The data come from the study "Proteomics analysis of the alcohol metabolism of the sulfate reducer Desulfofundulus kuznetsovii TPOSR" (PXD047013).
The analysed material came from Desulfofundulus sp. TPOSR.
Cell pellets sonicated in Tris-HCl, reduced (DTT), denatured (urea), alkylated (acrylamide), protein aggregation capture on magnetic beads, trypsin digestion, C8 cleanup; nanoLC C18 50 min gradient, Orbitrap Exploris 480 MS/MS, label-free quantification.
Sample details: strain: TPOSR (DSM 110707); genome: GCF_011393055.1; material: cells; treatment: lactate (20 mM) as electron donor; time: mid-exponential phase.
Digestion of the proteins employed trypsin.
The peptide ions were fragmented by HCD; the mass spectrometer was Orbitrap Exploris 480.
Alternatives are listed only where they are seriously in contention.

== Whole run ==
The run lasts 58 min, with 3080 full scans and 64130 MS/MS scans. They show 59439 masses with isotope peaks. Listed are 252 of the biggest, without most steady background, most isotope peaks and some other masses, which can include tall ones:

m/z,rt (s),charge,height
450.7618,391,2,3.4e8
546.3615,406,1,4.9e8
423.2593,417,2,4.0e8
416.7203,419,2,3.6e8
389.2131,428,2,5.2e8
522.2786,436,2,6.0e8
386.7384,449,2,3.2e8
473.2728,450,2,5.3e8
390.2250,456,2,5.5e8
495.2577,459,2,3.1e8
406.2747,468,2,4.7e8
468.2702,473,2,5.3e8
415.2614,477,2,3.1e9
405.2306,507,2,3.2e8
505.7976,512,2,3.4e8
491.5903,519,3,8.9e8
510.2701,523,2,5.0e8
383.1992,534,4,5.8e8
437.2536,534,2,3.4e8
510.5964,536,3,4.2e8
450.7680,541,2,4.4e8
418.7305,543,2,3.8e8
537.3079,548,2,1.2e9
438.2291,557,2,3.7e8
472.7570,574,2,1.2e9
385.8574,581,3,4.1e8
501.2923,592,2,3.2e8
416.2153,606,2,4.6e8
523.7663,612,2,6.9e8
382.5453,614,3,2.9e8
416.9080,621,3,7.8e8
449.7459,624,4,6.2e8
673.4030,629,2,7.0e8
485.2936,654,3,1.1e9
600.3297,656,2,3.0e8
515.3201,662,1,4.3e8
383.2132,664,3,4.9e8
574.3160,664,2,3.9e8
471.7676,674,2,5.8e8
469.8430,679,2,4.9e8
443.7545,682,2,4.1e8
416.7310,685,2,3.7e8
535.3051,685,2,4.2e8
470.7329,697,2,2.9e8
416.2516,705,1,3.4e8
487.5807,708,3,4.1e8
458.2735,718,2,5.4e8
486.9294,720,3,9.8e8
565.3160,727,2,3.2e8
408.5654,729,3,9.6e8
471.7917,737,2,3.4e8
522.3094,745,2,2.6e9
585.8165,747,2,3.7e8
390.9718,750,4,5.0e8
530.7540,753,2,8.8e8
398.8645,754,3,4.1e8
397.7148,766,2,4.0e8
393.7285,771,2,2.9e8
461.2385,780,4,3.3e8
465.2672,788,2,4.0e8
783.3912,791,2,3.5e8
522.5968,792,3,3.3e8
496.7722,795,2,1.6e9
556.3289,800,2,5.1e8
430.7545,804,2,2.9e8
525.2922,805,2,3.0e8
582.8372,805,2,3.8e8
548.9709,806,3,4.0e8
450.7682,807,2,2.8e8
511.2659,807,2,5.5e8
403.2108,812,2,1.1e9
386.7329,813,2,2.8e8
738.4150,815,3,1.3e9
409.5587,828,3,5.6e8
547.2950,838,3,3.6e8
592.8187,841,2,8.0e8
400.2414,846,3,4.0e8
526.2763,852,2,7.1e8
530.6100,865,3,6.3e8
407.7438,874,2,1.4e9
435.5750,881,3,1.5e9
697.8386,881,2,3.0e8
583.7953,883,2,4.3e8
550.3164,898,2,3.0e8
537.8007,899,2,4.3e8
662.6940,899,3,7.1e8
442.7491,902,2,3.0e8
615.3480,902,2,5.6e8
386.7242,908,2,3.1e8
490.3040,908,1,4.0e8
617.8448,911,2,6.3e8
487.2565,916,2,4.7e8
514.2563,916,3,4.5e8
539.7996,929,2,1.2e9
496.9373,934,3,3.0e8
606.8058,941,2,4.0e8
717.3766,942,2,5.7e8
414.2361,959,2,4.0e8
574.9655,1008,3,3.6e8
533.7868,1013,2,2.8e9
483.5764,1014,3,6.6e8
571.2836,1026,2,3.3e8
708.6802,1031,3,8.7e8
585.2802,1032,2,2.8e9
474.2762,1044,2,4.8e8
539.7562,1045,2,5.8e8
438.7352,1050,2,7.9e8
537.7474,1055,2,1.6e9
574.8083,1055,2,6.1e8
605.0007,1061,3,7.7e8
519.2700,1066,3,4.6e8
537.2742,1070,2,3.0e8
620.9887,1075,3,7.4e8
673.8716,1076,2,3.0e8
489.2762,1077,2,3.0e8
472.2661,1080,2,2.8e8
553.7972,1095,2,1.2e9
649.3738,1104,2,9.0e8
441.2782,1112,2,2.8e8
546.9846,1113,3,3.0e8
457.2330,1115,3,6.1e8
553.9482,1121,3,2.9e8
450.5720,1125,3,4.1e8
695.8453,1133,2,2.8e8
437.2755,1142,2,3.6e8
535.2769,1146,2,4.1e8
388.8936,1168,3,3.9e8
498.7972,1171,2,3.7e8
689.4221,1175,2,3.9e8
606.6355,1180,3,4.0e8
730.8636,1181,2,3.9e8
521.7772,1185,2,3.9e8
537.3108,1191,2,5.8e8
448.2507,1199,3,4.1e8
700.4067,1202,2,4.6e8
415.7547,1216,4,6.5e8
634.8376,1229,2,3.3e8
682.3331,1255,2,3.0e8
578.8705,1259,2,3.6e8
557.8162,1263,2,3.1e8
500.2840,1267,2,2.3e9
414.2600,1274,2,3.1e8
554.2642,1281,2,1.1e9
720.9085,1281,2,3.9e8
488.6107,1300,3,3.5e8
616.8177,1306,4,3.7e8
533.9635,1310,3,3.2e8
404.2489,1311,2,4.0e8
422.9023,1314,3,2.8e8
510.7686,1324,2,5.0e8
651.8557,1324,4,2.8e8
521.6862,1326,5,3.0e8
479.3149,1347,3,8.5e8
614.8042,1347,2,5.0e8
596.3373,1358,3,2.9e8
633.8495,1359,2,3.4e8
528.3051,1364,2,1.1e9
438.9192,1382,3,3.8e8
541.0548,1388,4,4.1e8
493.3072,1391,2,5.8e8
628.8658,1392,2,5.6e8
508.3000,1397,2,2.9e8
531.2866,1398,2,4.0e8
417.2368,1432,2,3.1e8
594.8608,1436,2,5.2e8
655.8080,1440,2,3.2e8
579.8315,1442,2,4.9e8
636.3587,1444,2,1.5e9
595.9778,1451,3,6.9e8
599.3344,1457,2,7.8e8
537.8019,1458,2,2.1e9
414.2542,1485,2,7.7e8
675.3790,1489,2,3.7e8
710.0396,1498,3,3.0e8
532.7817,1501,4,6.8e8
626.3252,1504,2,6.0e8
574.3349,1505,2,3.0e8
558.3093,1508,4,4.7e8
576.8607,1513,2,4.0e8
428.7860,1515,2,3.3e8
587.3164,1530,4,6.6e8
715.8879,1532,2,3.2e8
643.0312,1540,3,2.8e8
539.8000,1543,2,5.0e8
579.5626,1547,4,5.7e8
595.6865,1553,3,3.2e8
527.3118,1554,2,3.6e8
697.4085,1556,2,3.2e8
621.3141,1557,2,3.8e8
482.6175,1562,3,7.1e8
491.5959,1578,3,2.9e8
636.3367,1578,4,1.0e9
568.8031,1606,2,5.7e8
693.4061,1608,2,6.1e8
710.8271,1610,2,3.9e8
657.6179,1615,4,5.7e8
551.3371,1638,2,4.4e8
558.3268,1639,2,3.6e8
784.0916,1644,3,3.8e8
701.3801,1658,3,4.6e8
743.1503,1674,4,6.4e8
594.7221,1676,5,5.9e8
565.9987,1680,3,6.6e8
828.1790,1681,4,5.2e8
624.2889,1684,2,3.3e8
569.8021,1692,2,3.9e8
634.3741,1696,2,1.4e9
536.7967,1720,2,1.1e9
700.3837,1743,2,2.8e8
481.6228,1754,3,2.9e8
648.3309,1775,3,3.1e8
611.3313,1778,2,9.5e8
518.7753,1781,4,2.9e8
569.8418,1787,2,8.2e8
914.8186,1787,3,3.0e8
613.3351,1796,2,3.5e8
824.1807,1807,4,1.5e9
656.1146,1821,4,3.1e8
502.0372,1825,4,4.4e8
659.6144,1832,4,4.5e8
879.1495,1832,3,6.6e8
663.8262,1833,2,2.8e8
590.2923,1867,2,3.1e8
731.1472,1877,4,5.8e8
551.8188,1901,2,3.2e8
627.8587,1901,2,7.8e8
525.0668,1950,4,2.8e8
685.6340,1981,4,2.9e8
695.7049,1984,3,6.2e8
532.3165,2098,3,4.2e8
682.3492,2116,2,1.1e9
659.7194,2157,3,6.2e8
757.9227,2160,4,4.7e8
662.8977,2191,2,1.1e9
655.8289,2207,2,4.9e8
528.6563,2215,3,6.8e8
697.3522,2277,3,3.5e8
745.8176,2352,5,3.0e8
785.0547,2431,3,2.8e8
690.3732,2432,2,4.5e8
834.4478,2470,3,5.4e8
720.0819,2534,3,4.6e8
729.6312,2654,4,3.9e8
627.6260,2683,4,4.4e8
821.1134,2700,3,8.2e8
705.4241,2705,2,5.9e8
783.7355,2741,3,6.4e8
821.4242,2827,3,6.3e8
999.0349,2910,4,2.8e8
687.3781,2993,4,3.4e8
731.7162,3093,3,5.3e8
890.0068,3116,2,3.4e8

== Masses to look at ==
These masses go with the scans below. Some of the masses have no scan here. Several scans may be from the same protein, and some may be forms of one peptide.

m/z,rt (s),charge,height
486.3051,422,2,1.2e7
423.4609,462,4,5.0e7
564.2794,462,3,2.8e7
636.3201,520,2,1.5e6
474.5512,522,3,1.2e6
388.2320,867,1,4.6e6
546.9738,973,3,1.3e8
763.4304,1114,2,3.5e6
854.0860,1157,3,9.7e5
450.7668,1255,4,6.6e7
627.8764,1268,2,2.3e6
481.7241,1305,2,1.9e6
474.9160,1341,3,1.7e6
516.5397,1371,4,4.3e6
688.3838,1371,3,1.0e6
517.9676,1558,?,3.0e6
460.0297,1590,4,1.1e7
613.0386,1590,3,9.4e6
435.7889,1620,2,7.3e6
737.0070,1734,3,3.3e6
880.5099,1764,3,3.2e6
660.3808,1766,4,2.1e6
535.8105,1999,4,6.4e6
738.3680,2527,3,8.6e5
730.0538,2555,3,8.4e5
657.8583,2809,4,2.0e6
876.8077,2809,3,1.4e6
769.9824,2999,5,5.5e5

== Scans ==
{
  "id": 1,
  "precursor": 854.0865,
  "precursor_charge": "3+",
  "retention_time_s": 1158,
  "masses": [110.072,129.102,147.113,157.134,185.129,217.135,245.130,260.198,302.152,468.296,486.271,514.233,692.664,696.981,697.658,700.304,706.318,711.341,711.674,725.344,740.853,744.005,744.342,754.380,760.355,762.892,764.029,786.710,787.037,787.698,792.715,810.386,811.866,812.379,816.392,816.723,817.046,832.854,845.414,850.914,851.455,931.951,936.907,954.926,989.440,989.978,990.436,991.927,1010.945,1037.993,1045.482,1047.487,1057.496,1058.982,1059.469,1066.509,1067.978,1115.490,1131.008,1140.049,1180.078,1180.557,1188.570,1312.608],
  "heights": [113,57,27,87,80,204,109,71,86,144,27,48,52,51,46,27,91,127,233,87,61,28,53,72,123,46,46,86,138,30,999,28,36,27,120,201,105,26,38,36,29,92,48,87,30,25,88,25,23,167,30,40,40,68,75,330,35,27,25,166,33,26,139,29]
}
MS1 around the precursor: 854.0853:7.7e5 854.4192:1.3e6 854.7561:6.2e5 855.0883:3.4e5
Explained peaks: 147.11 [y_1 +K]; 260.20 [y_2 +L]; 468.30 [y_4 +AH]; 754.38 [y_7 +NGD]; 1312.61 [y_12]; 725.34 [y_13^2+ +H]; 931.95 [y_16^2+ +YLH]; 1037.99 [y_18^2+ +PD]; 1066.51 [y_19^2+ +G]; 1140.05 [y_20^2+ +F]; 1188.57 [y_21^2+ +P]; 792.72 [y_21^3+]; 816.39 [y_22^3+ +A]; 185.13 [b_2 +LA]; 486.27 [b_5 +PFG]; 129.10 [y_1-H2O]; 1057.50 [y_19-H2O^2+]; 1131.01 [y_20-H2O^2+]; 157.13 [a_2]; 302.15 [PFG internal]; 514.23 [PFGPD internal]; 110.07 [imm H]; 816.72 [y_22^3+ M+1]
Candidates:
#1 LAPFGPDYLHHRTGEDNGDAHLK (very strong)
Protein: Secondary thiamine-phosphate synthase enzyme (SAMN02745219_00240, A0A1M6AQN3, Desulfofundulus thermosubterraneus)

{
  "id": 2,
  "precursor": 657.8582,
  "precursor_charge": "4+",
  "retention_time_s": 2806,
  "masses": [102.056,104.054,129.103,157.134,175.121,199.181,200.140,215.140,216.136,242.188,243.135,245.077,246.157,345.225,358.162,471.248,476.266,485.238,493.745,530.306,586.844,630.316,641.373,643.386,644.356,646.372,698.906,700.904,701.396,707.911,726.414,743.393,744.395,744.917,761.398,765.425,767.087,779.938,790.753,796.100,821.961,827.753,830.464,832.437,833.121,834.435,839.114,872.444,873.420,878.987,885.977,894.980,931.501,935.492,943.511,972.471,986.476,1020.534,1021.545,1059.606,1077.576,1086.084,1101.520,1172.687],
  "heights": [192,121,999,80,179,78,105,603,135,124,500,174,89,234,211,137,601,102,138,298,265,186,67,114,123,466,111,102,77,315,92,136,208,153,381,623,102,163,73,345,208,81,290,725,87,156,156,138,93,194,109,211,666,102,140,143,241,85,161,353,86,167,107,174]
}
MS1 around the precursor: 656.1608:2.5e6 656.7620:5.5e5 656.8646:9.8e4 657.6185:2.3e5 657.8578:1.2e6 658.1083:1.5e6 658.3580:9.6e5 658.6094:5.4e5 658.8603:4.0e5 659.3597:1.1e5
Explained peaks: 175.12 [y_1 +R]; 246.16 [y_2 +A]; 345.23 [y_3 +V]; 476.27 [y_4 +M]; 646.37 [y_6 +GI]; 761.40 [y_7 +D]; 832.44 [y_8 +A]; 931.50 [y_9 +V]; 1059.61 [y_10 +K]; 530.31 [y_10^2+]; 1172.69 [y_11 +I]; 586.84 [y_11^2+]; 643.39 [y_12^2+ +I]; 707.91 [y_13^2+ +E]; 765.43 [y_14^2+ +D]; 821.96 [y_15^2+ +L]; 878.99 [y_16^2+ +N]; 943.51 [y_17^2+ +E]; 1021.55 [y_19^2+ +GV]; 1086.08 [y_20^2+ +E]; 767.09 [y_21^3+ +K]; 796.10 [y_22^3+ +S]; 839.11 [y_23^3+ +E]; 243.14 [b_2 +IE]; 743.39 [b_7]; 872.44 [b_8 +E]; 986.48 [b_9 +N]; 493.75 [b_9^2+]; 1020.53 [b_19^2+]; 698.91 [y_13-H2O^2+]; 1077.58 [y_20-NH3^2+]; 485.24 [b_9-NH3^2+]; 215.14 [a_2]; 216.14 [SK internal]; 242.19 [IK internal]; 245.08 [DE internal]; 358.16 [LDE internal]; 471.25 [LDEI internal]; 102.06 [imm E]; 104.05 [imm M]
Candidates:
#1 IESKEGVENLDEIIKVADGIMVAR (very strong)
Protein: Pyruvate kinase (SAMN02745219_02798, A0A1M6K6L6, Desulfofundulus thermosubterraneus)

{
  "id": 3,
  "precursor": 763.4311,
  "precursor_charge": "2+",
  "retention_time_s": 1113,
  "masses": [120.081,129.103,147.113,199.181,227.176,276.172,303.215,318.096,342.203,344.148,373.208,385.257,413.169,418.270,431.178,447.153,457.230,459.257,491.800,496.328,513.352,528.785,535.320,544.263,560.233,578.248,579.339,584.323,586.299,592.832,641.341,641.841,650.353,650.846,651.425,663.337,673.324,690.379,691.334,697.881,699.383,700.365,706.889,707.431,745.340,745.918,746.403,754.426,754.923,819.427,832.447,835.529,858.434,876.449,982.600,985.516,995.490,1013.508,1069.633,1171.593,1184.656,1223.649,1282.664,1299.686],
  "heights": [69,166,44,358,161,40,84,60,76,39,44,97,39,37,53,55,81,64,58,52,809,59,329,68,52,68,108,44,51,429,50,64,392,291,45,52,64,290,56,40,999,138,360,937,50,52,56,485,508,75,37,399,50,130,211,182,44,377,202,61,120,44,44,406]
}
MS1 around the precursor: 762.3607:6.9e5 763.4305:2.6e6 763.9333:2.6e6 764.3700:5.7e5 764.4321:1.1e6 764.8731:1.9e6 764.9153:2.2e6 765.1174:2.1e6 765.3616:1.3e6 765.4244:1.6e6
Explained peaks: -
Candidates: none found

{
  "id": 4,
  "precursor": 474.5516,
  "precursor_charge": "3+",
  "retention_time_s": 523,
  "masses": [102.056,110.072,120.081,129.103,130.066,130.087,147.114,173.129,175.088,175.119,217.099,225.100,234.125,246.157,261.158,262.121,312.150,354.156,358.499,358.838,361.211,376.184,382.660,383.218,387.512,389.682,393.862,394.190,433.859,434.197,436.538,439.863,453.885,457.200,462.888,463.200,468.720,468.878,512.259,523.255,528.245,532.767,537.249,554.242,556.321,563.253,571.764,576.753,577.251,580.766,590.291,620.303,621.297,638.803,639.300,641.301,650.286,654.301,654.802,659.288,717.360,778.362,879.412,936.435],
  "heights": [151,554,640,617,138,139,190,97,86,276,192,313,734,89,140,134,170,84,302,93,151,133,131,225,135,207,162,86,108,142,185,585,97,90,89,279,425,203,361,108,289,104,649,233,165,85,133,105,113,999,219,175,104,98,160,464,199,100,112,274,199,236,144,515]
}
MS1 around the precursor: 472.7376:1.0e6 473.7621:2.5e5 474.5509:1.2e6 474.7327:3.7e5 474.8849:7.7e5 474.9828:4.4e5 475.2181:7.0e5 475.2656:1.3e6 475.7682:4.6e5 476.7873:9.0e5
Explained peaks: 175.12 [y_1 +R]; 246.16 [y_2 +A]; 383.22 [y_3 +H]; 512.26 [y_4 +E]; 641.30 [y_5 +E]; 778.36 [y_6 +H]; 389.68 [y_6^2+]; 879.41 [y_7 +T]; 936.44 [y_8 +G]; 468.72 [y_8^2+]; 537.25 [y_9^2+ +H]; 358.50 [y_9^3+]; 580.77 [y_10^2+ +S]; 387.51 [y_10^3+]; 654.30 [y_11^2+ +F]; 436.54 [y_11^3+]; 262.12 [b_2 +NF]; 312.15 [y_5-H2O^2+]; 528.25 [y_9-H2O^2+]; 571.76 [y_10-H2O^2+]; 382.66 [b_7-NH3^2+]; 234.13 [a_2]; 468.88 [parent-NH3^3+]; 225.10 [SH internal]; 102.06 [imm E]; 110.07 [imm H]; 120.08 [imm F]; 654.80 [y_11^2+ M+1]
Candidates:
#1 NFSHGTHEEHAR (very strong)
Protein: Pyruvate kinase (SAMN02745219_02798, A0A1M6K6L6, Desulfofundulus thermosubterraneus)

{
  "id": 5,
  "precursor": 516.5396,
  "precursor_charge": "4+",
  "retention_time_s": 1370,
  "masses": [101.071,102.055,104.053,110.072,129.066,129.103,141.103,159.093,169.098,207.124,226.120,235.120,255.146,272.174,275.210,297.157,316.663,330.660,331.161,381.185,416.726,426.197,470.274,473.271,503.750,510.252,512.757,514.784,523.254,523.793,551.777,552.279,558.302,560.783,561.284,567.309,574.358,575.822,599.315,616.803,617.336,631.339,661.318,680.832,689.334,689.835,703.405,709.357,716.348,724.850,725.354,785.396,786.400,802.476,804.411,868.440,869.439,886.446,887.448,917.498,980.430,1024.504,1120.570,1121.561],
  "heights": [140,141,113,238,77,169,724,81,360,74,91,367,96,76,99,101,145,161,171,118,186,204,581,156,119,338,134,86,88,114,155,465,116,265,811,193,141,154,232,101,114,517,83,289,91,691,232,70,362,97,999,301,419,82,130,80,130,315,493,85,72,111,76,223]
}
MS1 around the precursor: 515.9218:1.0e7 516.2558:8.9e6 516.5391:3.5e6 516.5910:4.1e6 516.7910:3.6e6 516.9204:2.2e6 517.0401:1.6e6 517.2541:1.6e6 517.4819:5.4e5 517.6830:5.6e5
Explained peaks: 275.21 [y_2 +KK]; 574.36 [y_5 +EAV]; 703.41 [y_6 +E]; 802.48 [y_7 +V]; 416.73 [b_6^2+]; 473.27 [b_7^2+ +I]; 523.79 [b_8^2+ +T]; 567.31 [b_9^2+ +S]; 631.34 [b_10^2+ +Q]; 129.10 [y_1-H2O]; 514.78 [b_8-H2O^2+]; 558.30 [b_9-H2O^2+]; 101.07 [imm Q]; 102.06 [imm E]
Candidates:
#1 RREYINITSQVEEAVKK (very strong)
Protein: Secondary thiamine-phosphate synthase enzyme (SAMN02745219_00240, A0A1M6AQN3, Desulfofundulus thermosubterraneus)

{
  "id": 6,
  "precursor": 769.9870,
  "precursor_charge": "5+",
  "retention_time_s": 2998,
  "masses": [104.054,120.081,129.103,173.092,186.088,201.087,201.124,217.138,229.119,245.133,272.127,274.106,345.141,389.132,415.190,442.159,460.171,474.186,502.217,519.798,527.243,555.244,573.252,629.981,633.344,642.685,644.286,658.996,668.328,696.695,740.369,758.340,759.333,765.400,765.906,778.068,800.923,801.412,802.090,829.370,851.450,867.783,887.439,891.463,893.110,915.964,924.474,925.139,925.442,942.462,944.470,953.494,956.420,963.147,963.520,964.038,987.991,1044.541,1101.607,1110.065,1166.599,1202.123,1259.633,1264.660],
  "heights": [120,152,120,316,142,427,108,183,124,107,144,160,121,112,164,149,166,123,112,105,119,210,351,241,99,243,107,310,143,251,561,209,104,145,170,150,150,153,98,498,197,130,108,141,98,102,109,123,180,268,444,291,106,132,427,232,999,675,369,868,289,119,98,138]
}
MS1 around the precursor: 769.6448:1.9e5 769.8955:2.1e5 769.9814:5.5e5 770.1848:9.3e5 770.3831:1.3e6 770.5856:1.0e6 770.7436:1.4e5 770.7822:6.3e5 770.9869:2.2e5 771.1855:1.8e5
Explained peaks: 1101.61 [y_10]; 1264.66 [y_11 +Y]; 765.40 [y_14^2+ +AGH]; 800.92 [y_15^2+ +A]; 851.45 [y_16^2+ +T]; 915.96 [y_17^2+ +E]; 944.47 [y_18^2+ +G]; 629.98 [y_18^3+]; 987.99 [y_19^2+ +S]; 659.00 [y_19^3+]; 1044.54 [y_20^2+ +L]; 696.70 [y_20^3+]; 1110.07 [y_21^2+ +M]; 740.37 [y_21^3+]; 1166.60 [y_22^2+ +I]; 778.07 [y_22^3+]; 1202.12 [y_23^2+ +A]; 1259.63 [y_24^2+ +D]; 201.09 [b_2 +AE]; 272.13 [b_3 +A]; 474.19 [b_5 +SD]; 573.25 [b_6 +V]; 644.29 [b_7 +A]; 758.34 [b_8 +N]; 829.37 [b_9 +A]; 942.46 [b_10 +I]; 555.24 [b_6-H2O]; 925.44 [b_10-NH3]; 173.09 [a_2]; 186.09 [AN internal]; 201.12 [LS internal]; 217.14 [IM-CO internal]; 229.12 [LD internal]; 245.13 [IM internal]; 274.11 [ASD internal]; 345.14 [GTDA internal]; 389.13 [DGTD internal]; 104.05 [imm M]; 765.91 [y_14^2+ M+1]
Candidates:
#1 AEASDVANAILDGTDAIMLSGETAAGHYPVEAVKTMAR (very strong)
Protein: Pyruvate kinase (SAMN02745219_02798, A0A1M6K6L6, Desulfofundulus thermosubterraneus)

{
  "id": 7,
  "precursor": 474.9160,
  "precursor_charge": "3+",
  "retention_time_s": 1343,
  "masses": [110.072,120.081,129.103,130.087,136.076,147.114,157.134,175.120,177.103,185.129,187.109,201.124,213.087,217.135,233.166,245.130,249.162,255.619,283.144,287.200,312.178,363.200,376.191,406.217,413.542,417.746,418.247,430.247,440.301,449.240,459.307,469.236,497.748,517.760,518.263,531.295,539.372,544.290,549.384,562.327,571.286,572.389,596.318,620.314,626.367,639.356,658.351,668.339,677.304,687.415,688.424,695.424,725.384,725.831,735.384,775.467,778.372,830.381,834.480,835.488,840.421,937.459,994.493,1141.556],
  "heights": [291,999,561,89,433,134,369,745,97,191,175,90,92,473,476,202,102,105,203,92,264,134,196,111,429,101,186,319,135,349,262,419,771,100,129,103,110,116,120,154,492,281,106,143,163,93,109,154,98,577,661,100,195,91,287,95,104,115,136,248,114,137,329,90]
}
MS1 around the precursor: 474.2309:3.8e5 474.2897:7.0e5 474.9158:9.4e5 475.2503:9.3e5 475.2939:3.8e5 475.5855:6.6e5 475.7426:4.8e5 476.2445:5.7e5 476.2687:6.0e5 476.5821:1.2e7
Against scan 1, the neutral mass is about 1137.51 Da lighter. The peaks in common include that scan's b_2. Moved by the same mass, divided by the ion's charge: scan 1's y_16^2+ to 363.20 (y_5^2+ here), y_18^2+ to 469.24 (y_7^2+ here), y_19^2+ to 497.75 (y_8^2+ here), y_20^2+ to 571.29 (y_9^2+ here), y_21^3+ to 413.54 (y_10^3+ here).
Explained peaks: 175.12 [y_1 +R]; 312.18 [y_2 +H]; 449.24 [y_3 +H]; 562.33 [y_4 +L]; 725.38 [y_5 +Y]; 363.20 [y_5^2+]; 840.42 [y_6 +D]; 937.46 [y_7 +P]; 469.24 [y_7^2+]; 994.49 [y_8 +G]; 497.75 [y_8^2+]; 1141.56 [y_9 +F]; 571.29 [y_9^2+]; 413.54 [y_10^3+ +P]; 185.13 [b_2 +LA]; 157.13 [a_2]; 213.09 [PD internal]; 217.14 [PF-CO internal]; 245.13 [PF internal]; 110.07 [imm H]; 120.08 [imm F]; 136.08 [imm Y]
Candidates:
#1 LAPFGPDYLHHR (very strong)
Protein: Secondary thiamine-phosphate synthase enzyme (SAMN02745219_00240, A0A1M6AQN3, Desulfofundulus thermosubterraneus)

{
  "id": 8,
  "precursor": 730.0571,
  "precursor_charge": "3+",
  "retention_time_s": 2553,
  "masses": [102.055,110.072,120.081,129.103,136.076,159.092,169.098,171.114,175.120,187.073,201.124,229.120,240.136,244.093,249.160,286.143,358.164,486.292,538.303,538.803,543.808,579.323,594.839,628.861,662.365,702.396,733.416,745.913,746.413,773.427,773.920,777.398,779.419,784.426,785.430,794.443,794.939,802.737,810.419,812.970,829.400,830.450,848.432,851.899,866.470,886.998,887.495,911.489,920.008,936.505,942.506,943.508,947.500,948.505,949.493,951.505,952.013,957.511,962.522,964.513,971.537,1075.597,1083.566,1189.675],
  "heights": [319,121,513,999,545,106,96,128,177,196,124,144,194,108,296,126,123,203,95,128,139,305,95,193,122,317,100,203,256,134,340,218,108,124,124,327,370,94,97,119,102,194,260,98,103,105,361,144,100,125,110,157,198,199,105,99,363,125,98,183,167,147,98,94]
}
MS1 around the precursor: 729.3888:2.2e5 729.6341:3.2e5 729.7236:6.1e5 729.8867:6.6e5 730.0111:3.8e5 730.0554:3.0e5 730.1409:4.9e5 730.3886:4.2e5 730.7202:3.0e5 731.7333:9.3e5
Explained peaks: 175.12 [y_1 +R]; 662.37 [y_6]; 777.40 [y_7 +D]; 848.43 [y_8 +A]; 947.50 [y_9 +V]; 1075.60 [y_10 +K]; 538.30 [y_10^2+]; 594.84 [y_11^2+ +I]; 773.43 [y_14^2+ +DEI]; 887.00 [y_16^2+ +NL]; 951.51 [y_17^2+ +E]; 187.07 [b_2 +EG]; 286.14 [b_3 +V]; 942.51 [y_17-H2O^2+]; 102.06 [a_1]; 538.80 [y_10^2+ M+1]; 887.50 [y_16^2+ M+1]; 948.51 [y_9 M+1]; 952.01 [y_17^2+ M+1]
Candidates:
#1 EGVENLDEIIKVADGIM[+15.9949]VAR with an M+1 precursor (very strong)
Protein: Pyruvate kinase (SAMN02745219_02798, A0A1M6K6L6, Desulfofundulus thermosubterraneus)

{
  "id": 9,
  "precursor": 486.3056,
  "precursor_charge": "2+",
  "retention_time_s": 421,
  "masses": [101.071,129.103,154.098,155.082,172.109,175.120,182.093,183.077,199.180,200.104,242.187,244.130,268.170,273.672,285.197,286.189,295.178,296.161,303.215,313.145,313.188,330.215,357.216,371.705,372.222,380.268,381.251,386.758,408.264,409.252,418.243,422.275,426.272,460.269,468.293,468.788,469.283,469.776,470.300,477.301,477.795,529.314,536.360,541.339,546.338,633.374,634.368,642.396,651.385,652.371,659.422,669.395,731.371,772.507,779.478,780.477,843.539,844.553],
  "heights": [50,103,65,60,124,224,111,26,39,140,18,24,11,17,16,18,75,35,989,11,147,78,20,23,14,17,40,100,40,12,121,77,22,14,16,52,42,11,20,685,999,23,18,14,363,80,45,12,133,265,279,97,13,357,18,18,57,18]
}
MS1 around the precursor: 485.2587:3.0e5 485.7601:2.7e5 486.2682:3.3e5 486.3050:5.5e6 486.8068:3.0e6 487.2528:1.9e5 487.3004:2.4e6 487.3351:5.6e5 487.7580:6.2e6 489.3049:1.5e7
Explained peaks: 175.12 [y_1 +R]; 303.22 [y_2 +K]; 418.24 [y_3 +D]; 546.34 [y_4 +K]; 273.67 [y_4^2+]; 659.42 [y_5 +I]; 330.22 [y_5^2+]; 772.51 [y_6 +L]; 386.76 [y_6^2+]; 843.54 [y_7 +A]; 422.28 [y_7^2+]; 200.10 [b_2 +QA]; 313.19 [b_3 +L]; 426.27 [b_4 +I]; 669.40 [b_6 +KD]; 286.19 [y_2-NH3]; 529.31 [y_4-NH3]; 642.40 [y_5-NH3]; 182.09 [b_2-H2O]; 183.08 [b_2-NH3]; 295.18 [b_3-H2O]; 296.16 [b_3-NH3]; 408.26 [b_4-H2O]; 536.36 [b_5-H2O]; 651.39 [b_6-H2O]; 652.37 [b_6-NH3]; 779.48 [b_7-H2O]; 101.07 [a_1]; 172.11 [a_2]; 285.20 [a_3]; 477.30 [parent-H2O^2+]; 477.80 [parent-NH3^2+]; 242.19 [IK internal]; 244.13 [KD internal]; 357.22 [IKD internal]; 470.30 [LIKD internal]
Candidates:
#1 QALIKDKR (very strong)
Protein: Septum site-determining protein MinD (SAMN02745219_01489, A0A1M6FJB3, Desulfofundulus thermosubterraneus)

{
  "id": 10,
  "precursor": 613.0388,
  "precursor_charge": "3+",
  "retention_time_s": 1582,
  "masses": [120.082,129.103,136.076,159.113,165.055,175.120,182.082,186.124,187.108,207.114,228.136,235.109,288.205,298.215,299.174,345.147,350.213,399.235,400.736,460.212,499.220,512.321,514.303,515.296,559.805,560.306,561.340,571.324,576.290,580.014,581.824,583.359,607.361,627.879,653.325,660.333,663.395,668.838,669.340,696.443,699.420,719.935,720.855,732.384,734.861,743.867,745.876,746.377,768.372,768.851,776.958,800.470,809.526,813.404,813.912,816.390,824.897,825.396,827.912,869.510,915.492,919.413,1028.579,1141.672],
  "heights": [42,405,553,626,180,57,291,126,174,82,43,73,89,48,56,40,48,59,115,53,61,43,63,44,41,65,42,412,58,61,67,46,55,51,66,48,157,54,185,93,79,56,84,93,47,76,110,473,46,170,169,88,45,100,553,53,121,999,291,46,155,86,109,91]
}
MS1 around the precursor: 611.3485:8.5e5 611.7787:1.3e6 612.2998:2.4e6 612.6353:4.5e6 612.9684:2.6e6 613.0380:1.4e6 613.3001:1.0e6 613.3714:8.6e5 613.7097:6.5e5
Explained peaks: 175.12 [y_1 +R]; 288.21 [y_2 +I]; 514.30 [y_4 +PE]; 571.32 [y_5 +G]; 699.42 [y_6 +K]; 350.21 [y_6^2+]; 800.47 [y_7 +T]; 400.74 [y_7^2+]; 915.49 [y_8 +D]; 1028.58 [y_9 +L]; 1141.67 [y_10 +L]; 627.88 [y_11^2+ +I]; 663.40 [y_12^2+ +A]; 719.94 [y_13^2+ +I]; 776.96 [y_14^2+ +N]; 869.51 [y_16^2+ +GK]; 580.01 [y_16^3+]; 399.24 [b_4]; 512.32 [b_5 +I]; 583.36 [b_6 +A]; 696.44 [b_7 +I]; 809.53 [b_8 +L]; 561.34 [b_11-NH3^2+]; 129.10 [a_2]; 607.36 [parent-NH3^3+]; 298.22 [IAI internal]; 299.17 [NIA internal]
Candidates:
#1 VGKNIAILLDTKGPEIR (very strong)
Protein: Pyruvate kinase (SAMN02745219_02798, A0A1M6K6L6, Desulfofundulus thermosubterraneus)

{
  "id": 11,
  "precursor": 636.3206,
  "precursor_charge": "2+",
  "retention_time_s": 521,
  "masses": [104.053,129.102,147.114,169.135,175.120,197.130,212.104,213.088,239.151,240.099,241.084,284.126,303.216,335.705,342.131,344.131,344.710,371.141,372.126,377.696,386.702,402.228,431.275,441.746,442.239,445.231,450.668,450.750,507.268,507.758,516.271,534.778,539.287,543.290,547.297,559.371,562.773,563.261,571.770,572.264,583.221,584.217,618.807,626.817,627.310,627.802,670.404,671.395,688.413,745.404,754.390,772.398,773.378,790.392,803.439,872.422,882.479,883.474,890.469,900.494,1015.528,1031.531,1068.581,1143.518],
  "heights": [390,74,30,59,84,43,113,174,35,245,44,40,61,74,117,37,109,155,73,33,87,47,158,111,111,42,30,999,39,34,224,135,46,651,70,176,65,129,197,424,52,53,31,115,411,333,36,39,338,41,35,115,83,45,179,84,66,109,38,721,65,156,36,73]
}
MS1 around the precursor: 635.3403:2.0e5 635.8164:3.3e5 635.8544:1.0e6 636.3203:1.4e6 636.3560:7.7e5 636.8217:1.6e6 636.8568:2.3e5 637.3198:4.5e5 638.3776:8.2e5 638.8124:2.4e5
Explained peaks: 175.12 [y_1 +R]; 547.30 [y_4 +ERS]; 790.39 [y_6 +QD]; 445.23 [y_7^2+ +V]; 543.29 [y_9^2+ +PV]; 284.13 [b_3 +GEP]; 872.42 [y_7-NH3]; 534.78 [y_9-NH3^2+]; 627.80 [parent-NH3^2+]; 539.29 [PVVQD internal]
Candidates:
#1 GEPVVQDERSR (very strong)
Protein: Septum site-determining protein MinD (SAMN02745219_01489, A0A1M6FJB3, Desulfofundulus thermosubterraneus)

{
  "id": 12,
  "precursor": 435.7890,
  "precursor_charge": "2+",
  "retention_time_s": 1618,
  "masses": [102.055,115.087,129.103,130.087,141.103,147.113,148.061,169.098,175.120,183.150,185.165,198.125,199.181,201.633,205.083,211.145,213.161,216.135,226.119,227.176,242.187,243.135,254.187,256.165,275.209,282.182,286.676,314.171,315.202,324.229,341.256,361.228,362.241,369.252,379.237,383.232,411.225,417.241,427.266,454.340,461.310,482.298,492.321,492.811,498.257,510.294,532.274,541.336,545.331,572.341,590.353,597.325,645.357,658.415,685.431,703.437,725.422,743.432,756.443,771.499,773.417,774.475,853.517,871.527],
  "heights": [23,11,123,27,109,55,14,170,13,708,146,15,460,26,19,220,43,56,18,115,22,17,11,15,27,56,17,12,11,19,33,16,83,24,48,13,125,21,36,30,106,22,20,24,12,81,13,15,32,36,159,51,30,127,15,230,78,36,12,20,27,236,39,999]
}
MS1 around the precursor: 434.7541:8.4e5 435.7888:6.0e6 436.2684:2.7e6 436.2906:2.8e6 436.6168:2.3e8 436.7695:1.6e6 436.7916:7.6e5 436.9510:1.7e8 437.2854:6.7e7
Explained peaks: 148.06 [y_1 +E]; 205.08 [y_2 +G]; 545.33 [y_5 +KVL]; 658.42 [y_6 +I]; 771.50 [y_7 +I]; 213.16 [b_2 +VI]; 454.34 [b_4 +IK]; 185.17 [a_2]; 102.06 [imm E]
Candidates:
#1 VIIKVLGE (strong)
Protein: Secondary thiamine-phosphate synthase enzyme (SAMN02745219_00240, A0A1M6AQN3, Desulfofundulus thermosubterraneus)
Looks chimeric with: ILPIPAIEVSKK, charge 3, m/z 436.62; its peaks: 147.11 [y_1]; 227.18 [b_2]; 275.21 [y_2]; 324.23 [b_3]; 362.24 [y_3]; 461.31 [y_4]; 590.35 [y_5]; 703.44 [y_6]; 774.48 [y_7]; 871.53 [y_8]

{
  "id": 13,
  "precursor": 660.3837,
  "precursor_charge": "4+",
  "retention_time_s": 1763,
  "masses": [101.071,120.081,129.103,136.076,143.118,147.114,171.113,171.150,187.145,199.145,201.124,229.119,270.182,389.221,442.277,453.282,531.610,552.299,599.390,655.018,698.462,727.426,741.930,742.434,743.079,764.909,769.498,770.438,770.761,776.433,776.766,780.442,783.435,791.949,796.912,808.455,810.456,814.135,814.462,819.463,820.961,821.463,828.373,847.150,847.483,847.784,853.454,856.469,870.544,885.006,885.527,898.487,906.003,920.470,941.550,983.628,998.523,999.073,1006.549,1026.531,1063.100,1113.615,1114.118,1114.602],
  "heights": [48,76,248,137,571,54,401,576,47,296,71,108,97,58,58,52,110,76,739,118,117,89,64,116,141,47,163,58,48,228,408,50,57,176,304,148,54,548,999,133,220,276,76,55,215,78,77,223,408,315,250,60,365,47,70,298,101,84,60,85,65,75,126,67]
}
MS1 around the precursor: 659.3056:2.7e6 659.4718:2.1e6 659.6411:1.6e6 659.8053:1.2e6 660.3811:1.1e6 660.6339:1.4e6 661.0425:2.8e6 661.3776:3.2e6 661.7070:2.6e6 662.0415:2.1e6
Explained peaks: 442.28 [y_4]; 389.22 [y_7^2+ +TYA]; 741.93 [y_13^2+]; 820.96 [y_15^2+ +GT]; 885.01 [y_16^2+ +K]; 941.55 [y_17^2+ +I]; 1063.10 [y_19^2+ +EN]; 1113.62 [y_20^2+ +T]; 776.43 [y_21^3+ +T]; 814.14 [y_22^3+ +L]; 847.15 [y_23^3+ +V]; 199.15 [b_2 +VV]; 783.44 [y_14-H2O^2+]; 853.45 [b_8-NH3]; 171.15 [a_2]; 136.08 [imm Y]; 776.77 [y_21^3+ M+1]; 814.46 [y_22^3+ M+1]; 821.46 [y_15^2+ M+1]; 1114.12 [y_20^2+ M+1]
Candidates:
#1 VVLTTENIKGTPERLPITYAGLPR (strong)
Protein: Pyruvate kinase (SAMN02745219_02798, A0A1M6K6L6, Desulfofundulus thermosubterraneus)

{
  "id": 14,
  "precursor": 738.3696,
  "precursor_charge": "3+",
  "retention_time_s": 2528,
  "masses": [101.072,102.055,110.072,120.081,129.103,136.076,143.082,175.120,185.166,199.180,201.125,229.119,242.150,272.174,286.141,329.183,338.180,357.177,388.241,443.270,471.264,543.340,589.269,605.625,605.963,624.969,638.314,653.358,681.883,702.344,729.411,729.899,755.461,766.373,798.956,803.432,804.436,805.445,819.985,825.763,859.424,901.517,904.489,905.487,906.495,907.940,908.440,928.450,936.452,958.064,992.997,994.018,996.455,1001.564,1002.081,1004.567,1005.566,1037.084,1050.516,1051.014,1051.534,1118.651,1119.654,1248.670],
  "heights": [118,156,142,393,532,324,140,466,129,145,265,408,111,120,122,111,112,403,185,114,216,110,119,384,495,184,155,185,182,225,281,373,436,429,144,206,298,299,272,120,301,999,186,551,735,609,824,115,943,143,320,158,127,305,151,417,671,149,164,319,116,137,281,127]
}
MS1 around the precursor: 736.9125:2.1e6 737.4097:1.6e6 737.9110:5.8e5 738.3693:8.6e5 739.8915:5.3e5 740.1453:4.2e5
Explained peaks: 175.12 [y_1 +R]; 388.24 [y_3 +GR]; 638.31 [y_10^2+]; 702.34 [y_11^2+ +Q]; 766.37 [y_12^2+ +Q]; 859.42 [y_13^2+ +W]; 907.94 [y_14^2+ +P]; 936.45 [y_15^2+ +G]; 993.00 [y_16^2+ +L]; 1050.52 [y_17^2+ +D]; 229.12 [b_2 +LD]; 996.46 [y_8-NH3]; 201.13 [a_2]; 286.14 [DLG internal]; 101.07 [imm Q]; 102.06 [imm E]; 120.08 [imm F]; 136.08 [imm Y]; 908.44 [y_14^2+ M+1]; 1051.01 [y_17^2+ M+1]
Candidates:
#1 LDLGPWQQVYYAEFDGRR (very strong)
Protein: Secondary thiamine-phosphate synthase enzyme (SAMN02745219_00240, A0A1M6AQN3, Desulfofundulus thermosubterraneus)

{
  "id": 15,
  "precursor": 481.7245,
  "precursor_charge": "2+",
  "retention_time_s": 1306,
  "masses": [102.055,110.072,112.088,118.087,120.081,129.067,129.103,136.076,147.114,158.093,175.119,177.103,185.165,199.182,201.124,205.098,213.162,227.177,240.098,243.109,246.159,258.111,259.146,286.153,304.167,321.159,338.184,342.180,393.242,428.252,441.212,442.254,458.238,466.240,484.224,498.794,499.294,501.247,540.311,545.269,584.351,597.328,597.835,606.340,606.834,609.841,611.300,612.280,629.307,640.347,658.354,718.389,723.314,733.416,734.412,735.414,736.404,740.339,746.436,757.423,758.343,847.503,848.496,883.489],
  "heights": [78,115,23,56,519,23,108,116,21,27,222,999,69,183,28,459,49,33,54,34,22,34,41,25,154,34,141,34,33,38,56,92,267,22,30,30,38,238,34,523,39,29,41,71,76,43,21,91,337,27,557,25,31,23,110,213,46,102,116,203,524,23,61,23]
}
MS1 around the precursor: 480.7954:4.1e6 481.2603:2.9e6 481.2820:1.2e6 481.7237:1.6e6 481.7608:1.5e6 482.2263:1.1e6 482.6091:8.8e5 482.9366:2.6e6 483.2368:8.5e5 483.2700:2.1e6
Explained peaks: 175.12 [y_1 +R]; 338.18 [y_2 +Y]; 501.25 [y_3 +Y]; 629.31 [y_4 +Q]; 758.34 [y_5 +E]; 205.10 [b_2 +GF]; 158.09 [y_1-NH3]; 321.16 [y_2-NH3]; 484.22 [y_3-NH3]; 611.30 [y_4-H2O]; 612.28 [y_4-NH3]; 740.34 [y_5-H2O]; 177.10 [a_2]; 240.10 [EQ-H2O internal]; 258.11 [EQ internal]; 102.06 [imm E]; 112.09 [imm R-NH3]; 120.08 [imm F]; 136.08 [imm Y]
Candidates:
#1 GFEQYYR (very strong)
Protein: 4Fe-4S dicluster domain-containing protein (SAMN02745219_03545, A0A1M6MWH4, Desulfofundulus thermosubterraneus)
Looks chimeric with: GFVLSPGER, charge 2, m/z 481.26; its peaks: 304.17 [b_3]; 458.24 [y_4]; 545.27 [y_5]; 658.35 [b_7]; 757.42 [y_7]

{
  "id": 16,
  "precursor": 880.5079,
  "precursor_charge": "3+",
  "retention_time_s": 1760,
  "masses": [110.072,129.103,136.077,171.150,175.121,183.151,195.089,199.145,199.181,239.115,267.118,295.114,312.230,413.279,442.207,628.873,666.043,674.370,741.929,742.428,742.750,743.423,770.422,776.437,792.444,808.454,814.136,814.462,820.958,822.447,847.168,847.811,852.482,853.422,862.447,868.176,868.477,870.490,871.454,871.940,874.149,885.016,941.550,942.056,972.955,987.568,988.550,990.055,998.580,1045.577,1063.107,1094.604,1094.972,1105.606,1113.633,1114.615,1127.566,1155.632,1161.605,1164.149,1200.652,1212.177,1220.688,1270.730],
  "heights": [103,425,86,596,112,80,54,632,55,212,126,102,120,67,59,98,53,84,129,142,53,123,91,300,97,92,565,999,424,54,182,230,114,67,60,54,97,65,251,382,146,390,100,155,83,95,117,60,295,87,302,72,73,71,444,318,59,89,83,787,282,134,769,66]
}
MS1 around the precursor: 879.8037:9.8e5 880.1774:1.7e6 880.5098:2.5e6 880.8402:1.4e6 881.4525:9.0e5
Explained peaks: 175.12 [y_1 +R]; 987.57 [y_9]; 628.87 [y_11^2+ +RL]; 741.93 [y_13^2+ +PE]; 792.44 [y_14^2+ +T]; 820.96 [y_15^2+ +G]; 885.02 [y_16^2+ +K]; 941.55 [y_17^2+ +I]; 1063.11 [y_19^2+ +EN]; 1113.63 [y_20^2+ +T]; 1164.15 [y_21^2+ +T]; 776.44 [y_21^3+]; 1220.69 [y_22^2+ +L]; 199.15 [b_2 +VV]; 312.23 [b_3 +L]; 413.28 [b_4 +T]; 870.49 [b_8]; 998.58 [b_9 +K]; 990.06 [y_18-NH3^2+]; 1155.63 [y_21-NH3^2+]; 1212.18 [y_22-NH3^2+]; 852.48 [b_8-H2O]; 171.15 [a_2]; 874.15 [parent-H2O^3+]; 136.08 [imm Y]; 742.43 [y_13^2+ M+1]; 942.06 [y_17^2+ M+1]
Candidates:
#1 VVLTTENIKGTPERLPITYAGLPR with an M+1 precursor (very strong)
Protein: Pyruvate kinase (SAMN02745219_02798, A0A1M6K6L6, Desulfofundulus thermosubterraneus)

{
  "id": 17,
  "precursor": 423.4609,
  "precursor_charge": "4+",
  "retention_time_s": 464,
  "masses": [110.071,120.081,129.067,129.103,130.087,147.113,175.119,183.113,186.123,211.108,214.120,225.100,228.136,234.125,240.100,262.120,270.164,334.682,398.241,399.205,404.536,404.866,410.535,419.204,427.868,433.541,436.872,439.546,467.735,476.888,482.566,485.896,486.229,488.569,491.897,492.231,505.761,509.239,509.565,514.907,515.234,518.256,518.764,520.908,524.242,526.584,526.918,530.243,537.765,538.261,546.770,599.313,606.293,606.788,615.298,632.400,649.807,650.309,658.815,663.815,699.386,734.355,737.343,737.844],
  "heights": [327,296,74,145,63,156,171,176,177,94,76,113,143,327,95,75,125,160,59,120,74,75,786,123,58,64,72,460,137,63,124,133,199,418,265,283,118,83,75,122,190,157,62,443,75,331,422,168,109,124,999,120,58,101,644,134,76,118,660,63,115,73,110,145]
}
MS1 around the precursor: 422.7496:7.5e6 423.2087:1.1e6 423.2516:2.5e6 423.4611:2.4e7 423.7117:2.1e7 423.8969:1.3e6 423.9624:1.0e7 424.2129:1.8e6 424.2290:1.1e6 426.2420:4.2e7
Explained peaks: 175.12 [y_1 +R]; 270.16 [y_4^2+ +HAR]; 334.68 [y_5^2+ +E]; 399.21 [y_6^2+ +E]; 467.74 [y_7^2+ +H]; 518.26 [y_8^2+ +T]; 546.77 [y_9^2+ +G]; 615.30 [y_10^2+ +H]; 410.54 [y_10^3+]; 658.82 [y_11^2+ +S]; 439.55 [y_11^3+]; 488.57 [y_12^3+ +F]; 526.58 [y_13^3+ +N]; 228.14 [b_2 +LN]; 537.77 [y_9-H2O^2+]; 538.26 [y_9-NH3^2+]; 606.29 [y_10-H2O^2+]; 606.79 [y_10-NH3^2+]; 649.81 [y_11-H2O^2+]; 211.11 [b_2-NH3]; 419.20 [parent-NH3^4+]; 225.10 [SH internal]; 234.13 [NF-CO internal]; 262.12 [NF internal]; 110.07 [imm H]; 120.08 [imm F]; 526.92 [y_13^3+ M+1]; 650.31 [y_11-H2O^2+ M+1]
Candidates:
#1 LNFSHGTHEEHARR (very strong)
Protein: Pyruvate kinase (SAMN02745219_02798, A0A1M6K6L6, Desulfofundulus thermosubterraneus)

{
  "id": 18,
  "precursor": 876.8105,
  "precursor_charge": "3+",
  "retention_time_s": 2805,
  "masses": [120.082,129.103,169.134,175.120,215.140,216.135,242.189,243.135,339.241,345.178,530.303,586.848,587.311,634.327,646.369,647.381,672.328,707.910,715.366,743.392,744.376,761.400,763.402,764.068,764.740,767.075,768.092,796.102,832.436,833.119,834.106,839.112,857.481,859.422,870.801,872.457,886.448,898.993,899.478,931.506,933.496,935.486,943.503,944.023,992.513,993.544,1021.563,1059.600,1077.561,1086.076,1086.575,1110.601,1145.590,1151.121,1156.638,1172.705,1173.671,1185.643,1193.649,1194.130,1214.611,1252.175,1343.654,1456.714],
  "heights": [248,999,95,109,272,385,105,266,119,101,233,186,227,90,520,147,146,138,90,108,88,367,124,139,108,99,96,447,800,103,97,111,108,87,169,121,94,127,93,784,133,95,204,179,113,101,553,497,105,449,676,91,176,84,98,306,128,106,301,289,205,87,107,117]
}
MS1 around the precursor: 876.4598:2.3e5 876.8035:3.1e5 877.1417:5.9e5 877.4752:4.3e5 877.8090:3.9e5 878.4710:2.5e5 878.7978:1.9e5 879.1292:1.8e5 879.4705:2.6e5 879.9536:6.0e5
Same neutral mass as scan 2, at another charge and at about the same time. The peaks in common include scan 2's y_11, y_11^2+, y_13^2+, y_17^2+, y_19^2+, y_20^2+, y_22^3+ and y_23^3+.
Explained peaks: 175.12 [y_1 +R]; 646.37 [y_6]; 761.40 [y_7 +D]; 832.44 [y_8 +A]; 931.51 [y_9 +V]; 1059.60 [y_10 +K]; 530.30 [y_10^2+]; 1172.71 [y_11 +I]; 586.85 [y_11^2+]; 707.91 [y_13^2+ +EI]; 943.50 [y_17^2+]; 1021.56 [y_19^2+ +GV]; 1086.08 [y_20^2+ +E]; 1193.65 [y_22^2+ +SK]; 796.10 [y_22^3+]; 839.11 [y_23^3+ +E]; 243.14 [b_2 +IE]; 587.31 [b_5 +SKE]; 743.39 [b_7 +GV]; 1214.61 [b_11]; 1343.65 [b_12 +E]; 672.33 [b_12^2+]; 1456.71 [b_13 +I]; 898.99 [b_16^2+ +IKV]; 744.38 [y_7-NH3]; 1077.56 [y_20-NH3^2+]; 215.14 [a_2]; 870.80 [parent-H2O^3+]; 216.14 [SK internal]; 242.19 [IK internal]; 345.18 [ESK internal]; 1086.58 [y_20^2+ M+1]
Candidates:
#1 IESKEGVENLDEIIKVADGIMVAR (very strong)
Protein: Pyruvate kinase (SAMN02745219_02798, A0A1M6K6L6, Desulfofundulus thermosubterraneus)

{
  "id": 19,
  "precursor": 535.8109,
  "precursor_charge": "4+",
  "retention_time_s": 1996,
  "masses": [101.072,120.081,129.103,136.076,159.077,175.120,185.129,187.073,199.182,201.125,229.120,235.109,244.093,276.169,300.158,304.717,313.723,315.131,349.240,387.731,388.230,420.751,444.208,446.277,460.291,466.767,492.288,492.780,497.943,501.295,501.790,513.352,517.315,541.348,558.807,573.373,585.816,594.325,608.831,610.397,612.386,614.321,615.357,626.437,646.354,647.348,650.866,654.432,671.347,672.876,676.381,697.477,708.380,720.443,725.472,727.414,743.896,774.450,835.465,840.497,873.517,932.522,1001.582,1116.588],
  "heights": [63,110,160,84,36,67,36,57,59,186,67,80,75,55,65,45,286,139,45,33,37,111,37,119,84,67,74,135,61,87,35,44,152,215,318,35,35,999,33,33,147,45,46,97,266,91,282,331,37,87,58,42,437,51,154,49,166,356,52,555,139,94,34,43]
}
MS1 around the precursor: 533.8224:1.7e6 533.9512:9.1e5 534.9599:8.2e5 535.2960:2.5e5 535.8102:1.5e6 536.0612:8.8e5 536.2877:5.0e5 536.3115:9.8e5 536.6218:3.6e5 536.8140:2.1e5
Explained peaks: 175.12 [y_1 +R]; 276.17 [y_2 +T]; 446.28 [y_4 +GI]; 517.32 [y_5 +A]; 646.35 [y_6 +E]; 774.45 [y_7 +K]; 387.73 [y_7^2+]; 873.52 [y_8 +V]; 1001.58 [y_9 +Q]; 501.30 [y_9^2+]; 558.81 [y_10^2+ +D]; 594.33 [y_11^2+ +A]; 650.87 [y_12^2+ +I]; 708.38 [y_13^2+ +D]; 743.90 [y_14^2+ +A]; 676.38 [y_19^3+]; 541.35 [b_5]; 654.43 [b_6 +L]; 725.47 [b_7 +A]; 840.50 [b_8 +D]; 420.75 [b_8^2+]; 492.29 [y_9-H2O^2+]; 492.78 [y_9-NH3^2+]; 585.82 [y_11-NH3^2+]; 199.18 [a_2]; 513.35 [a_5]; 626.44 [a_6]; 697.48 [a_7]; 159.08 [GT internal]; 185.13 [LA internal]; 187.07 [AD internal]; 201.13 [DI-CO internal]; 229.12 [DI internal]; 244.09 [DQ internal]; 300.16 [LAD internal]; 315.13 [ADQ internal]; 101.07 [imm Q]
Candidates:
#1 LLRGTLADIADQVKEAGITR (very strong)
Protein: Cobalt-precorrin 4 C11-methyltransferase (SAMN02745219_00952, A0A1M6DL96, Desulfofundulus thermosubterraneus)

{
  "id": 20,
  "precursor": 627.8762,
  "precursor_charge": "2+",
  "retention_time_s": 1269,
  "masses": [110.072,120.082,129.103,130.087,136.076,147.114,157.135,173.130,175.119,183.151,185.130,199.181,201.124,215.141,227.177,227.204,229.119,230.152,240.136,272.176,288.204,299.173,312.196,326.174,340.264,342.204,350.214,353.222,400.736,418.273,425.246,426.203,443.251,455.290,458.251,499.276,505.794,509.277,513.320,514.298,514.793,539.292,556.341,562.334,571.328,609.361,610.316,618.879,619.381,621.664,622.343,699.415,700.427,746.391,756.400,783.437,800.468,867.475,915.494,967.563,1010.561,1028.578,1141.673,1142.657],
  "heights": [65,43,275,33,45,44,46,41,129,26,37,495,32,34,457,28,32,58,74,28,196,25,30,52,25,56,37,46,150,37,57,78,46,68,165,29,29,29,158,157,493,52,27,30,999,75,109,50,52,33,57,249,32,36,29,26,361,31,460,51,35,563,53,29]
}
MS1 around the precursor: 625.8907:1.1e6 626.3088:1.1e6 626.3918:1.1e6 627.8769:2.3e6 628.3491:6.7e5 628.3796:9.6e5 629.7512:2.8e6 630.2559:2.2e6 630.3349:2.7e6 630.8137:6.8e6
Compared with scan 10, the neutral mass is about 582.36 Da lighter. Shared peaks include scan 10's y_5, y_6, y_6^2+, y_7, y_7^2+, y_8, y_9 and y_10. Moved by the same mass: that scan's b_8 to 227.18 (b_2 here).
Explained peaks: 175.12 [y_1 +R]; 288.20 [y_2 +I]; 514.30 [y_4 +PE]; 571.33 [y_5 +G]; 699.42 [y_6 +K]; 350.21 [y_6^2+]; 800.47 [y_7 +T]; 400.74 [y_7^2+]; 915.49 [y_8 +D]; 458.25 [y_8^2+]; 1028.58 [y_9 +L]; 514.79 [y_9^2+]; 1141.67 [y_10 +L]; 227.18 [b_2 +IL]; 340.26 [b_3 +L]; 455.29 [b_4 +D]; 556.34 [b_5 +T]; 967.56 [b_9]; 783.44 [y_7-NH3]; 1010.56 [y_9-H2O]; 505.79 [y_9-H2O^2+]; 562.33 [y_10-H2O^2+]; 199.18 [a_2]; 618.88 [parent-H2O^2+]; 201.12 [LD-CO internal]; 229.12 [LD internal]; 230.15 [TK internal]; 342.20 [LLD internal]; 443.25 [LLDT internal]; 619.38 [parent-H2O^2+ M+1]
Candidates:
#1 ILLDTKGPEIR (very strong)
Protein: Pyruvate kinase (SAMN02745219_02798, A0A1M6K6L6, Desulfofundulus thermosubterraneus)

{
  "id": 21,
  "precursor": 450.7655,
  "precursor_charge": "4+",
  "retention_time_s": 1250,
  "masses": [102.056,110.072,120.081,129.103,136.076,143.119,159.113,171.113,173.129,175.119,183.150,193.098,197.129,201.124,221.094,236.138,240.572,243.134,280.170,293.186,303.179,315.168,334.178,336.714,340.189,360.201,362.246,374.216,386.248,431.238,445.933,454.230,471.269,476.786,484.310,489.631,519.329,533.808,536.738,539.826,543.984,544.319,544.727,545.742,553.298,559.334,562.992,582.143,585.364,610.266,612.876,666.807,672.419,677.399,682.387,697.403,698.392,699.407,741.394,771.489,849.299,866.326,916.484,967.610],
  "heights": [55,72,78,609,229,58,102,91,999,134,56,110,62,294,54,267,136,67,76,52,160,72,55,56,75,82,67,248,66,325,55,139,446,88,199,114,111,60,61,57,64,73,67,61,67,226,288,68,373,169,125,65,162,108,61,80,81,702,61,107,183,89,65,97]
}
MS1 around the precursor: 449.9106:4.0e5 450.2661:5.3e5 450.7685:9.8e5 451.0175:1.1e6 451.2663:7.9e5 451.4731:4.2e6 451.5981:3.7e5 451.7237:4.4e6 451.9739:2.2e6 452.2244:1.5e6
Explained peaks: 175.12 [y_1 +R]; 303.18 [y_2 +Q]; 360.20 [y_3 +G]; 431.24 [y_4 +A]; 559.33 [y_5 +K]; 280.17 [y_5^2+]; 672.42 [y_6 +L]; 336.71 [y_6^2+]; 771.49 [y_7 +V]; 386.25 [y_7^2+]; 967.61 [y_9 +PV]; 484.31 [y_9^2+]; 612.88 [y_11^2+ +KE]; 677.40 [y_12^2+ +E]; 489.63 [y_13^3+ +L]; 543.98 [y_14^3+ +Y]; 562.99 [y_15^3+ +G]; 171.11 [b_2 +LG]; 334.18 [b_3 +Y]; 539.83 [y_10-H2O^2+]; 143.12 [a_2]; 102.06 [imm E]; 136.08 [imm Y]; 544.32 [y_14^3+ M+1]
Candidates:
#1 LGYLEKEPVVLKAGQR (very strong)
Protein: Pyruvate kinase (SAMN02745219_02798, A0A1M6K6L6, Desulfofundulus thermosubterraneus)

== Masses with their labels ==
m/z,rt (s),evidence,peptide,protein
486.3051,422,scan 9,QALIKDKR,Septum site-determining protein MinD (A0A1M6FJB3)
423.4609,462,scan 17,LNFSHGTHEEHARR,Pyruvate kinase (A0A1M6K6L6)
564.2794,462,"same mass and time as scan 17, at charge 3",LNFSHGTHEEHARR,Pyruvate kinase (A0A1M6K6L6)
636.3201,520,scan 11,GEPVVQDERSR,Septum site-determining protein MinD (A0A1M6FJB3)
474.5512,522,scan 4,NFSHGTHEEHAR,Pyruvate kinase (A0A1M6K6L6)
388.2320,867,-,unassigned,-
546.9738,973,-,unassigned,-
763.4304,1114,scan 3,unassigned,-
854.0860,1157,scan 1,LAPFGPDYLHHRTGEDNGDAHLK,Secondary thiamine-phosphate synthase enzyme (A0A1M6AQN3)
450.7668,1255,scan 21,LGYLEKEPVVLKAGQR,Pyruvate kinase (A0A1M6K6L6)
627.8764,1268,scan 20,ILLDTKGPEIR,Pyruvate kinase (A0A1M6K6L6)
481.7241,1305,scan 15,GFEQYYR,4Fe-4S dicluster domain-containing protein (A0A1M6MWH4)
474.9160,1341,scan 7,LAPFGPDYLHHR,Secondary thiamine-phosphate synthase enzyme (A0A1M6AQN3)
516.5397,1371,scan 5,RREYINITSQVEEAVKK,Secondary thiamine-phosphate synthase enzyme (A0A1M6AQN3)
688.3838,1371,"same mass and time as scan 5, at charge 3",RREYINITSQVEEAVKK,Secondary thiamine-phosphate synthase enzyme (A0A1M6AQN3)
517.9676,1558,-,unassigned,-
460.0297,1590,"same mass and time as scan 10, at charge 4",VGKNIAILLDTKGPEIR,Pyruvate kinase (A0A1M6K6L6)
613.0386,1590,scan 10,VGKNIAILLDTKGPEIR,Pyruvate kinase (A0A1M6K6L6)
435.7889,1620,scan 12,VIIKVLGE,Secondary thiamine-phosphate synthase enzyme (A0A1M6AQN3)
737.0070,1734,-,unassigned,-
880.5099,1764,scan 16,VVLTTENIKGTPERLPITYAGLPR with an M+1 precursor,Pyruvate kinase (A0A1M6K6L6)
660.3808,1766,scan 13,VVLTTENIKGTPERLPITYAGLPR,Pyruvate kinase (A0A1M6K6L6)
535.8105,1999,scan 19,LLRGTLADIADQVKEAGITR,Cobalt-precorrin 4 C11-methyltransferase (A0A1M6DL96)
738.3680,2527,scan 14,LDLGPWQQVYYAEFDGRR,Secondary thiamine-phosphate synthase enzyme (A0A1M6AQN3)
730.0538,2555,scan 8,EGVENLDEIIKVADGIM[+15.9949]VAR with an M+1 precursor,Pyruvate kinase (A0A1M6K6L6)
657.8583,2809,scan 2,IESKEGVENLDEIIKVADGIMVAR,Pyruvate kinase (A0A1M6K6L6)
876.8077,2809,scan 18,IESKEGVENLDEIIKVADGIMVAR,Pyruvate kinase (A0A1M6K6L6)
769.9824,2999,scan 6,AEASDVANAILDGTDAIMLSGETAAGHYPVEAVKTMAR,Pyruvate kinase (A0A1M6K6L6)

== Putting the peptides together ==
- Scans 1, 5, 7, 12 and 14: 5 peptides of Secondary thiamine-phosphate synthase enzyme (SAMN02745219_00240, A0A1M6AQN3, Desulfofundulus thermosubterraneus). These scans cover residues 15-31, 70-92, 109-126 and 130-137 of its 137 residues.
- Scans 2, 4, 6, 8, 10, 13, 16, 17, 18, 20 and 21: 9 peptides of Pyruvate kinase (SAMN02745219_02798, A0A1M6K6L6, Desulfofundulus thermosubterraneus). These scans cover residues 33-46, 57-113, 218-241 and 290-327 of its 583 residues.
- Scans 9 and 11: 2 peptides of Septum site-determining protein MinD (SAMN02745219_01489, A0A1M6FJB3, Desulfofundulus thermosubterraneus). These scans cover residues 72-79 and 215-225 of its 264 residues.